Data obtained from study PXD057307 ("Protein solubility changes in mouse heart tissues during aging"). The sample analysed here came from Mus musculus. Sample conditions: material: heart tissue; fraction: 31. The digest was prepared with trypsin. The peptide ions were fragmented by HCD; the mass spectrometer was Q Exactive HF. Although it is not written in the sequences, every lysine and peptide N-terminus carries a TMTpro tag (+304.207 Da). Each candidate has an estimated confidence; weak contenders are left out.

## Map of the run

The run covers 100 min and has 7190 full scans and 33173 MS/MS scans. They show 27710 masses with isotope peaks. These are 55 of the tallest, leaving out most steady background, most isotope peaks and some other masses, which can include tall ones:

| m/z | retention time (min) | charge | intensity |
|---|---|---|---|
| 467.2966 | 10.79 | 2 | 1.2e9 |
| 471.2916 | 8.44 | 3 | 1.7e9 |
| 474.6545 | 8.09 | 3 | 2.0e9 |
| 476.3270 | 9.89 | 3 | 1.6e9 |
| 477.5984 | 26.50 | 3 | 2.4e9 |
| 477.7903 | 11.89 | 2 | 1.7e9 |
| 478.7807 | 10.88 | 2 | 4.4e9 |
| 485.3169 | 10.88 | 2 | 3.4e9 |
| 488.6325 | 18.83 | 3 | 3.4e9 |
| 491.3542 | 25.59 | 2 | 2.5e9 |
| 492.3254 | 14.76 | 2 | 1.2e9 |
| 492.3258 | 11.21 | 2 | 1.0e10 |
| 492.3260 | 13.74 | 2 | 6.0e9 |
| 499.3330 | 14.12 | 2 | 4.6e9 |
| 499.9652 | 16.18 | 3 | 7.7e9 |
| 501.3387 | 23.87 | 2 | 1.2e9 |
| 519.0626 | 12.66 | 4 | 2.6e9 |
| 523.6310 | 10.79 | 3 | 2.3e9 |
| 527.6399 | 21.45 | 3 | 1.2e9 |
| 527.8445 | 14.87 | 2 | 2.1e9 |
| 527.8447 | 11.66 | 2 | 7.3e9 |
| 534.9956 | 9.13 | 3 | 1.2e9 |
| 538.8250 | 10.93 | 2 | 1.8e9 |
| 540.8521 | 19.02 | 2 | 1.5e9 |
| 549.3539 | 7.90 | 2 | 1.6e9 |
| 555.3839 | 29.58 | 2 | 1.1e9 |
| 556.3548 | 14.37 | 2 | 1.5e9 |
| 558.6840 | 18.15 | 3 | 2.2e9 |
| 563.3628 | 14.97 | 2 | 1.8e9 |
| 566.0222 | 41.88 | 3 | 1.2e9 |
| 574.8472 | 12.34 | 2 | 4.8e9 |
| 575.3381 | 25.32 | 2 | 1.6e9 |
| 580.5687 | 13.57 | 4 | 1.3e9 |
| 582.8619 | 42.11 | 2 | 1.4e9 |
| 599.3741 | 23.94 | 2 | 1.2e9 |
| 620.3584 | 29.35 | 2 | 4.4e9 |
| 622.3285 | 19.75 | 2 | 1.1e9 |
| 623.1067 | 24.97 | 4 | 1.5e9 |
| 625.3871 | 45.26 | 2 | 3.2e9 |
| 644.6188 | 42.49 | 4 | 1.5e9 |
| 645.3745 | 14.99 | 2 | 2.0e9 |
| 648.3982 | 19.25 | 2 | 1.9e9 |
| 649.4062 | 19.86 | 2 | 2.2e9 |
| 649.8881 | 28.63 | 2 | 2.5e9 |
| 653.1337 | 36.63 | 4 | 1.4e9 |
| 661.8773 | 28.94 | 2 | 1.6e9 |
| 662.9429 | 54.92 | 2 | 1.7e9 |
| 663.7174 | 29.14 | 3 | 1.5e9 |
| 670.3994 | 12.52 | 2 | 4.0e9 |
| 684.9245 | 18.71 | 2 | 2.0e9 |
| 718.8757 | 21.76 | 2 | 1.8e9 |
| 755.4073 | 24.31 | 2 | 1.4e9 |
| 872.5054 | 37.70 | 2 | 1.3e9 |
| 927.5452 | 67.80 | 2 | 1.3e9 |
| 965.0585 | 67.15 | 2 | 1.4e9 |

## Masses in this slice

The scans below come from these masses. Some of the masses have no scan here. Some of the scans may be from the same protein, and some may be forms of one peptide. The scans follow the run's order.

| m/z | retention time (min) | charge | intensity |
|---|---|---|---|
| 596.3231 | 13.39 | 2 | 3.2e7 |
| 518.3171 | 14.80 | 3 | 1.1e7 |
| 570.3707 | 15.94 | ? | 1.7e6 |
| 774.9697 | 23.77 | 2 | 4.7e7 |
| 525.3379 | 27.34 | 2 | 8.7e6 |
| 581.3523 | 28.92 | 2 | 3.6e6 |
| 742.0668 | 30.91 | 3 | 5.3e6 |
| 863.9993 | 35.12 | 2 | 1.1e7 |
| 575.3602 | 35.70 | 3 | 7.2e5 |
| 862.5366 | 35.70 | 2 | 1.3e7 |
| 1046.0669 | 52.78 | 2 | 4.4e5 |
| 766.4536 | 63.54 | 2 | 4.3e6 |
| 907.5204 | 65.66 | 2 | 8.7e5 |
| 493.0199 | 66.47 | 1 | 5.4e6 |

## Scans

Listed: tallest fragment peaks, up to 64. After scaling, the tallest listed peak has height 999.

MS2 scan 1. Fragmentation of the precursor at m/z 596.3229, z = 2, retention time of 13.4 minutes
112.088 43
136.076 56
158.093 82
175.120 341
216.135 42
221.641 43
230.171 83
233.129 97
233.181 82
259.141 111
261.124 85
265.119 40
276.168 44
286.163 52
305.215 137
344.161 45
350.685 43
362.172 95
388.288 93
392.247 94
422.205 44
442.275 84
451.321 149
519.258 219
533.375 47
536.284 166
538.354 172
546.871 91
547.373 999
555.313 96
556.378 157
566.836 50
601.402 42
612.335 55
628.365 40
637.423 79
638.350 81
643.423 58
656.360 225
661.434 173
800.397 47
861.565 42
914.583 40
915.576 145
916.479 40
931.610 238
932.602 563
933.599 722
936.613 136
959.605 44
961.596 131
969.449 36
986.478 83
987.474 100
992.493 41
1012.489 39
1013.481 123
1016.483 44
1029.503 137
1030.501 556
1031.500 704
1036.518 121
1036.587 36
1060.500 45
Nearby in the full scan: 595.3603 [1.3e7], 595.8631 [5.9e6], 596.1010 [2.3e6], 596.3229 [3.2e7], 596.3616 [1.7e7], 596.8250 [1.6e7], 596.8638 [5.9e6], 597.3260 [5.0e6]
Best hit: SYTPYTR
P(correct): 98%
Competing matches: none found
Fragment assignments:
  175.120 y_1
  276.168 y_2
  536.284 y_4
  800.397 y_6
  392.247 b_1
  555.313 b_2
  656.360 b_3
  916.479 b_5
  158.093 y_1-NH3
  259.141 y_2-NH3
  422.205 y_3-NH3
  519.258 y_4-NH3
  638.350 b_3-H2O
  628.365 a_3
  112.088 imm(R-NH3)
  136.076 imm(Y)
  305.215 cleaved tag

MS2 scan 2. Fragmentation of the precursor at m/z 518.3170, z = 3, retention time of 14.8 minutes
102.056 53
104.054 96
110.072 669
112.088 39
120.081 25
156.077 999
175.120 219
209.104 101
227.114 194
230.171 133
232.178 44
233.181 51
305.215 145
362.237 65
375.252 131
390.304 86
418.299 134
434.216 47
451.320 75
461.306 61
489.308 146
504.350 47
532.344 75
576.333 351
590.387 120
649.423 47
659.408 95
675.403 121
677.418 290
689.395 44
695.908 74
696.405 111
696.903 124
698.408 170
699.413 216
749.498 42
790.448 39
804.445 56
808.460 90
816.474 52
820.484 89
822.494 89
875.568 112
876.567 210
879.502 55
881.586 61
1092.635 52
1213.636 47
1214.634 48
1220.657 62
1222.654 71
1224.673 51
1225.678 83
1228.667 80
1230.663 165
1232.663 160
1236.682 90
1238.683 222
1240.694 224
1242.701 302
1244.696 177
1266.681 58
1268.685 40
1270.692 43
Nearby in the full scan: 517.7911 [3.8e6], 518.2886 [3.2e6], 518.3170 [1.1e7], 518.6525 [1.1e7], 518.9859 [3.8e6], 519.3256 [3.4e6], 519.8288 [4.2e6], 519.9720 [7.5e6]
Best hit: GVDVEAAKR
P(correct): 99%
Competing matches: none found
Fragment assignments:
  175.120 y_1
  749.498 y_4
  375.252 y_4^2+
  489.308 y_6^2+
  1092.635 y_7
  362.237 b_1
  461.306 b_2
  576.333 b_3
  675.403 b_4
  804.445 b_5
  102.056 imm(E)
  112.088 imm(R-NH3)
  305.215 cleaved tag

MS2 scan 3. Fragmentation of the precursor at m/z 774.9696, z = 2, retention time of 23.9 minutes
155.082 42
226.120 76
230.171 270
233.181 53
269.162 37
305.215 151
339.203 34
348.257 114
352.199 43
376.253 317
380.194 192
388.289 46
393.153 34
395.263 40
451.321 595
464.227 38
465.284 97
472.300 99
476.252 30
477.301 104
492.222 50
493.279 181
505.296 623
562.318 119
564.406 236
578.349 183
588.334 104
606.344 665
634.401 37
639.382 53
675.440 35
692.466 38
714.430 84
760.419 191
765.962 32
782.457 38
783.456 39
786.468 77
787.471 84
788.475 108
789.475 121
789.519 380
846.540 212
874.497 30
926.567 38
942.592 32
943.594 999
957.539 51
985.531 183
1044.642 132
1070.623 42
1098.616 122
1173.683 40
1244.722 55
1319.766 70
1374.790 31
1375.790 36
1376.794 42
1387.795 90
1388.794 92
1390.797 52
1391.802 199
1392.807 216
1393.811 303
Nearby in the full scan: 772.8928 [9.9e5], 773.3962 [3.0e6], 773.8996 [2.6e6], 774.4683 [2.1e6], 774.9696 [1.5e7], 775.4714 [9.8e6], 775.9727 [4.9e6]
Best hit: AETPGPQIK
P(correct): 99%
Competing matches: none found
Fragment assignments:
  451.321 y_1
  564.406 y_2
  692.466 y_3
  789.519 y_4
  395.263 y_4^2+
  846.540 y_5
  943.594 y_6
  472.300 y_6^2+
  1044.642 y_7
  1173.683 y_8
  376.253 b_1
  505.296 b_2
  606.344 b_3
  760.419 b_5
  985.531 b_7
  1098.616 b_8
  675.440 y_3-NH3
  926.567 y_6-NH3
  588.334 b_3-H2O
  348.257 a_1
  477.301 a_2
  578.349 a_3
  957.539 a_7
  1070.623 a_8
  765.962 parent-H2O^2+
  155.082 internal PG
  226.120 internal PQ
  339.203 internal PQI
  380.194 internal PGPQ
  493.279 internal PGPQI
  305.215 cleaved tag

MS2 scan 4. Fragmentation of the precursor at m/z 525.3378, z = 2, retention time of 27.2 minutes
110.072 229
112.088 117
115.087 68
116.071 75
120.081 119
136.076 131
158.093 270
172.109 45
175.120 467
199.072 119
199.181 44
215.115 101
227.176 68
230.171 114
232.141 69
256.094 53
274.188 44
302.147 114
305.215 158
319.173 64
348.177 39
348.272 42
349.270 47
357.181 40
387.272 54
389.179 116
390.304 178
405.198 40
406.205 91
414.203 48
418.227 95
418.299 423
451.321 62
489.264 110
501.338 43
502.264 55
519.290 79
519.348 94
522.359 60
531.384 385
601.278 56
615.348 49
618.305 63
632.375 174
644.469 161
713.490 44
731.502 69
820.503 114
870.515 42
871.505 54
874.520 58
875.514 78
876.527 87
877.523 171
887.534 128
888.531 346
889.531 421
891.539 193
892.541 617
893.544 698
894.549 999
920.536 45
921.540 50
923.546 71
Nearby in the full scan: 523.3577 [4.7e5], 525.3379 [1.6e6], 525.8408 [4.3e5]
Best hit: ILLSSGR
P(correct): 99%
Competing matches: none found
Fragment assignments:
  175.120 y_1
  232.141 y_2
  319.173 y_3
  406.205 y_4
  519.290 y_5
  632.375 y_6
  418.299 b_1
  531.384 b_2
  644.469 b_3
  731.502 b_4
  158.093 y_1-NH3
  215.115 y_2-NH3
  302.147 y_3-NH3
  389.179 y_4-NH3
  502.264 y_5-NH3
  615.348 y_6-NH3
  713.490 b_4-H2O
  390.304 a_1
  112.088 imm(R-NH3)
  305.215 cleaved tag

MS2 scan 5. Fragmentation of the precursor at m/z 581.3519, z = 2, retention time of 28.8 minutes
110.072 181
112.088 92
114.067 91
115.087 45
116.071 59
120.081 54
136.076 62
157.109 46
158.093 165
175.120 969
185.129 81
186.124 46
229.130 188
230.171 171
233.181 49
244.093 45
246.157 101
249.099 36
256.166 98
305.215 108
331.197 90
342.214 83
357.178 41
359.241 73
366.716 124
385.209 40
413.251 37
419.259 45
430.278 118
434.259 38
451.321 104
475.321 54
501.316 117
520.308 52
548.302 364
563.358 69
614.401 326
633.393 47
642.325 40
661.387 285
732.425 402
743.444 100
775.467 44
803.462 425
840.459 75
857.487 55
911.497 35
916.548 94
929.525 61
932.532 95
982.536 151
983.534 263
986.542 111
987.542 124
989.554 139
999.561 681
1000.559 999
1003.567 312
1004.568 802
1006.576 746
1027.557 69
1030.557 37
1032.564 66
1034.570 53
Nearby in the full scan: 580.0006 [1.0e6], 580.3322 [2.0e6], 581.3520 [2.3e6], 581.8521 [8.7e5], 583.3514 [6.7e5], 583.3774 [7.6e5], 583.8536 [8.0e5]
Best hit: NELAALAR
P(correct): 99%
Competing matches: none found
Fragment assignments:
  175.120 y_1
  246.157 y_2
  359.241 y_3
  430.278 y_4
  501.316 y_5
  614.401 y_6
  743.444 y_7
  419.259 b_1
  548.302 b_2
  661.387 b_3
  732.425 b_4
  803.462 b_5
  916.548 b_6
  157.109 y_1-H2O
  158.093 y_1-NH3
  229.130 y_2-NH3
  342.214 y_3-NH3
  413.251 y_4-NH3
  520.308 a_2
  633.393 a_3
  775.467 a_5
  256.166 internal LAA
  385.209 internal ELAA
  112.088 imm(R-NH3)
  305.215 cleaved tag

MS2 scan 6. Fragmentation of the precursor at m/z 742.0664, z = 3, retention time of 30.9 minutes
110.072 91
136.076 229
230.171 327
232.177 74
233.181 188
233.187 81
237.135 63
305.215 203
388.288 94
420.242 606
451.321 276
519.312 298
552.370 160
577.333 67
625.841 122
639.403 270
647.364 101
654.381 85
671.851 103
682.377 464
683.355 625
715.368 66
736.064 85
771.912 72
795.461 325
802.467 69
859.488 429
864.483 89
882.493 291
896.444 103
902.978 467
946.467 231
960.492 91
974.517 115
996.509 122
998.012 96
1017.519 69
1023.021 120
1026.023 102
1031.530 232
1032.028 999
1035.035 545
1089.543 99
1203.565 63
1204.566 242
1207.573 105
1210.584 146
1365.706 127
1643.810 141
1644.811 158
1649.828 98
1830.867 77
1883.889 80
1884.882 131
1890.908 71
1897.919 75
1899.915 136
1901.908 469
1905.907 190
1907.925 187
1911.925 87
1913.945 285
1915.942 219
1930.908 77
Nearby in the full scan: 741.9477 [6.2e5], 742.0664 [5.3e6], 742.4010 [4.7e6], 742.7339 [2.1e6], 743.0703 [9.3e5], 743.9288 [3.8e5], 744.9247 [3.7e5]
Best hit: DVYLSPRDDGYSTK
P(correct): 99%
Competing matches: none found
Fragment assignments:
  451.321 y_1
  552.370 y_2
  639.403 y_3
  802.467 y_4
  859.488 y_5
  974.517 y_6
  1089.543 y_7
  671.851 y_9^2+
  715.368 y_10^2+
  771.912 y_11^2+
  902.978 y_13^2+
  420.242 b_1
  519.312 b_2
  682.377 b_3
  795.461 b_4
  882.493 b_5
  625.841 b_8^2+
  1365.706 b_9
  683.355 b_9^2+
  864.483 b_5-H2O
  654.381 a_3
  736.064 parent-H2O^3+
  136.076 imm(Y)
  305.215 cleaved tag

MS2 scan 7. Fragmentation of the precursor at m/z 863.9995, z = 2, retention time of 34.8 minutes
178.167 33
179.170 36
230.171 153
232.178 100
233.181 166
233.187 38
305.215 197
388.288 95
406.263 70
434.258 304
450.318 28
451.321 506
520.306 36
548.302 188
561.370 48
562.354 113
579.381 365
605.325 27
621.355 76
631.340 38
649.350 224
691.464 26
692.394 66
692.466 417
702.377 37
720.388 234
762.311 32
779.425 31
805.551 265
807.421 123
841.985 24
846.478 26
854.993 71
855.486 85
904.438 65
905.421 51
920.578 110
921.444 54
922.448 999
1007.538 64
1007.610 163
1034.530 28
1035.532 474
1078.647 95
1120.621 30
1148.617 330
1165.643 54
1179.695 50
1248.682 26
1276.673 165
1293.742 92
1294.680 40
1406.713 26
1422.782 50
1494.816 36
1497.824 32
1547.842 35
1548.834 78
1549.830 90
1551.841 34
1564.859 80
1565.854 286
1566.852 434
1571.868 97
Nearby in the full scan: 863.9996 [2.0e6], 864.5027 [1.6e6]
Best hit: ENTASDILQK
P(correct): 99%
Competing matches: none found
Fragment assignments:
  451.321 y_1
  579.381 y_2
  692.466 y_3
  805.551 y_4
  920.578 y_5
  1007.610 y_6
  1078.647 y_7
  1179.695 y_8
  1293.742 y_9
  434.258 b_1
  548.302 b_2
  649.350 b_3
  720.388 b_4
  807.421 b_5
  922.448 b_6
  1035.532 b_7
  1148.617 b_8
  1276.673 b_9
  561.370 y_2-H2O
  562.354 y_2-NH3
  631.340 b_3-H2O
  702.377 b_4-H2O
  904.438 b_6-H2O
  905.421 b_6-NH3
  406.263 a_1
  520.306 a_2
  621.355 a_3
  692.394 a_4
  779.425 a_5
  1007.538 a_7
  1120.621 a_8
  1248.682 a_9
  854.993 parent-H2O^2+
  855.486 parent-NH3^2+
  305.215 cleaved tag

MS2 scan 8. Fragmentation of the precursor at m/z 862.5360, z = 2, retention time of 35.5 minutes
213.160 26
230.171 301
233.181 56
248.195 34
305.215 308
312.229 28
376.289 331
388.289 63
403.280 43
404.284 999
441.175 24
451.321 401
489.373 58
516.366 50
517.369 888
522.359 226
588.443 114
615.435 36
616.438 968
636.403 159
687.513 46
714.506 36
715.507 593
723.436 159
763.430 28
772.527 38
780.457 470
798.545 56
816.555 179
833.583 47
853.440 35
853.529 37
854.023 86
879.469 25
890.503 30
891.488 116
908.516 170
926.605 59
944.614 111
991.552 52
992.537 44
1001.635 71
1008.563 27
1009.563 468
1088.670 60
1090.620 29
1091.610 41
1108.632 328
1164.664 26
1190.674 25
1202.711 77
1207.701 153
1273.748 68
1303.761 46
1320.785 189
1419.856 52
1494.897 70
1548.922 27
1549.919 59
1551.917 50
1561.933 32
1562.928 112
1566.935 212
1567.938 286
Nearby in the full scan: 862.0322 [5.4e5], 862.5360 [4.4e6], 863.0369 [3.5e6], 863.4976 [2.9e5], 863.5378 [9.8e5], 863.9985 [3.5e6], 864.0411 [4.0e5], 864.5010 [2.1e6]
Best hit: VLVVTQGSNAK
P(correct): 99%
Competing matches: none found
Fragment assignments:
  451.321 y_1
  522.359 y_2
  636.403 y_3
  723.436 y_4
  780.457 y_5
  908.516 y_6
  1009.563 y_7
  1108.632 y_8
  1207.701 y_9
  1320.785 y_10
  404.284 b_1
  517.369 b_2
  616.438 b_3
  715.507 b_4
  816.555 b_5
  944.614 b_6
  1001.635 b_7
  1088.670 b_8
  1202.711 b_9
  1273.748 b_10
  763.430 y_5-NH3
  890.503 y_6-H2O
  891.488 y_6-NH3
  991.552 y_7-H2O
  992.537 y_7-NH3
  1090.620 y_8-H2O
  1091.610 y_8-NH3
  1190.674 y_9-NH3
  1303.761 y_10-NH3
  798.545 b_5-H2O
  926.605 b_6-H2O
  376.289 a_1
  489.373 a_2
  588.443 a_3
  687.513 a_4
  853.529 parent-H2O^2+
  854.023 parent-NH3^2+
  213.160 internal LV
  312.229 internal LVV
  305.215 cleaved tag

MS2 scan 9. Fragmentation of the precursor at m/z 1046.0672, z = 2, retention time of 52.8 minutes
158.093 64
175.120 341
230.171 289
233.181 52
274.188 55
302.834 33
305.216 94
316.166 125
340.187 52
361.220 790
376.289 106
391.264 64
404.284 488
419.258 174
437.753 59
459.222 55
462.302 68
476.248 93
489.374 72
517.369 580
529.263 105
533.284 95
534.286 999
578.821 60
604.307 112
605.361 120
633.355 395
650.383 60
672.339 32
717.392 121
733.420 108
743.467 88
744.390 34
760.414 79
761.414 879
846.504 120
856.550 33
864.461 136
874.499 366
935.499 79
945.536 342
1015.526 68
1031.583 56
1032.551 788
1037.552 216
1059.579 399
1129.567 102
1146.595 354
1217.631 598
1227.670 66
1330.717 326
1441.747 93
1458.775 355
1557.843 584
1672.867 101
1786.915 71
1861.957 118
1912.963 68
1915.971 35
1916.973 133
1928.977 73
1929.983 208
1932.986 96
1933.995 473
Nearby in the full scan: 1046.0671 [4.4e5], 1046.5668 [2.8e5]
Best hit: NDVQIANPAFIQDSVR
P(correct): 99%
Competing matches: none found
Fragment assignments:
  175.120 y_1
  274.188 y_2
  361.220 y_3
  476.248 y_4
  604.307 y_5
  717.392 y_6
  864.461 y_7
  935.499 y_8
  1032.551 y_9
  1146.595 y_10
  1217.631 y_11
  1330.717 y_12
  1458.775 y_13
  1557.843 y_14
  1672.867 y_15
  419.258 b_1
  534.286 b_2
  633.355 b_3
  761.414 b_4
  874.499 b_5
  945.536 b_6
  1059.579 b_7
  1227.670 b_9
  158.093 y_1-NH3
  459.222 y_4-NH3
  1015.526 y_9-NH3
  1129.567 y_10-NH3
  1441.747 y_13-NH3
  744.390 b_4-NH3
  391.264 a_1
  605.361 a_3
  733.420 a_4
  846.504 a_5
  1031.583 a_7
  1037.552 parent-NH3^2+
  316.166 internal PAF
  672.339 internal PAFIQD
  305.216 cleaved tag

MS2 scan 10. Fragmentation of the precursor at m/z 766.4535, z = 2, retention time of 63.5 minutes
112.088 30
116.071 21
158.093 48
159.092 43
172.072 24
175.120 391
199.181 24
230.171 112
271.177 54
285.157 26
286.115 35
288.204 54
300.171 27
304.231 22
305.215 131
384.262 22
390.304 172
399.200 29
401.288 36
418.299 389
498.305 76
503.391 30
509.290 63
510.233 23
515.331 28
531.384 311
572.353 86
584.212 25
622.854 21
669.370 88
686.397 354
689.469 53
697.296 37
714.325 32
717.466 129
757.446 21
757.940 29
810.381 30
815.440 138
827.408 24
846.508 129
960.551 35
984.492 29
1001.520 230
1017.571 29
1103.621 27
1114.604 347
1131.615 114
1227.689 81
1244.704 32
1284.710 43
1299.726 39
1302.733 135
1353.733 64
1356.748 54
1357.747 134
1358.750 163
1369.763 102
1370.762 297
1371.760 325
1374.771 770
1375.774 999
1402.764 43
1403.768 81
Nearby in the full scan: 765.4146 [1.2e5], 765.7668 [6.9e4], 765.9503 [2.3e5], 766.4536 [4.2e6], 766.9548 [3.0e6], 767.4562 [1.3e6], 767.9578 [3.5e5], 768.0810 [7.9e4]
Best hit: LLWENGNLLR
P(correct): 99%
Competing matches: none found
Fragment assignments:
  175.120 y_1
  288.204 y_2
  401.288 y_3
  515.331 y_4
  572.353 y_5
  686.397 y_6
  815.440 y_7
  1001.520 y_8
  1114.604 y_9
  418.299 b_1
  531.384 b_2
  717.466 b_3
  846.508 b_4
  960.551 b_5
  1017.571 b_6
  1131.615 b_7
  1244.704 b_8
  158.093 y_1-NH3
  271.177 y_2-NH3
  384.262 y_3-NH3
  498.305 y_4-NH3
  669.370 y_6-NH3
  984.492 y_8-NH3
  390.304 a_1
  503.391 a_2
  689.469 a_3
  1103.621 a_7
  757.446 parent-H2O^2+
  757.940 parent-NH3^2+
  172.072 internal NG
  285.157 internal GNL
  286.115 internal NGN
  300.171 internal LW
  399.200 internal NGNL
  112.088 imm(R-NH3)
  159.092 imm(W)
  305.215 cleaved tag

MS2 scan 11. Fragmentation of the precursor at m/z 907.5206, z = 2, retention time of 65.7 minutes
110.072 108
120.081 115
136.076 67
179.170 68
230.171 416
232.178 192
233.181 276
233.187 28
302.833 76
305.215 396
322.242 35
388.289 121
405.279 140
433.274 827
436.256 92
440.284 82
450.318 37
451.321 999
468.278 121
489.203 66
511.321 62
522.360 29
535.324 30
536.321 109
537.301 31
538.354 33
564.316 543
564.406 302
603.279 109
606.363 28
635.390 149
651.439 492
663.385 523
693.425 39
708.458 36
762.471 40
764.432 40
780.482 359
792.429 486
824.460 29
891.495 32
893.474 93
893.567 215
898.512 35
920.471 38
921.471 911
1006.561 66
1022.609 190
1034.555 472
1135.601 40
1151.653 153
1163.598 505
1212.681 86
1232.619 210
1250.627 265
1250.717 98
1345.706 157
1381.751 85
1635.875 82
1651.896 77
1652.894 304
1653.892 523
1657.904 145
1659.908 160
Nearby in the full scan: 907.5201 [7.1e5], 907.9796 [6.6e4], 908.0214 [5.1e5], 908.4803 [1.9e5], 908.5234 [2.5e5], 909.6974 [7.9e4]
Best hit: QMVEEIESLK
P(correct): 99%
Competing matches: none found
Fragment assignments:
  451.321 y_1
  564.406 y_2
  651.439 y_3
  780.482 y_4
  893.567 y_5
  1022.609 y_6
  1151.653 y_7
  1250.717 y_8
  1381.751 y_9
  433.274 b_1
  564.316 b_2
  663.385 b_3
  792.429 b_4
  921.471 b_5
  1034.555 b_6
  1163.598 b_7
  1250.627 b_8
  762.471 y_4-H2O
  1232.619 b_8-H2O
  1345.706 b_9-H2O
  405.279 a_1
  536.321 a_2
  635.390 a_3
  764.432 a_4
  893.474 a_5
  1006.561 a_6
  1135.601 a_7
  898.512 parent-H2O^2+
  489.203 internal MVEE
  305.215 cleaved tag

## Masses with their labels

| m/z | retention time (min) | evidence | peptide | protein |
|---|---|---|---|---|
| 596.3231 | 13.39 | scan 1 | SYTPYTR | Myzap |
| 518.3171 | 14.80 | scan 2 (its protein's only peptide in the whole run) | GVDVEAAKR | Ppp1r12c (rests on one peptide) |
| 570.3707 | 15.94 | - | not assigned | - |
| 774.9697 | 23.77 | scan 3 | AETPGPQIK | Nudc |
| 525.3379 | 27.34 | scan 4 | ILLSSGR | Cct2 |
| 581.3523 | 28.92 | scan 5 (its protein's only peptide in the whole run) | NELAALAR | Podn (rests on one peptide) |
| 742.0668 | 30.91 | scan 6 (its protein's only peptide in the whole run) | DVYLSPRDDGYSTK | Rbmx (or a close relative) (rests on one peptide) |
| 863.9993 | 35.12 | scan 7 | ENTASDILQK | Dnajc11 |
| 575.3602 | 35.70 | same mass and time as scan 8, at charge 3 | VLVVTQGSNAK | C3 |
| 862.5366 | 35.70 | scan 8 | VLVVTQGSNAK | C3 |
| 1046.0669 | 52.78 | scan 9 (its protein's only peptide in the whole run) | NDVQIANPAFIQDSVR | Parp4 (rests on one peptide) |
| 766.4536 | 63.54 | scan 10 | LLWENGNLLR | C3 |
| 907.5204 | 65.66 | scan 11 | QMVEEIESLK | Myzap |
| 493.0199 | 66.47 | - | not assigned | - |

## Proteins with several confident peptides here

- Scans 1 and 11: 2 peptides of Myocardial zonula adherens protein (Myzap, Q3UIJ9). These scans cover residues 369-378 and 449-455 of its 466 residues.
- Scans 8 and 10: 2 peptides of Complement C3 (C3, P01027). These scans cover residues 388-398 and 1311-1320 of its 1663 residues.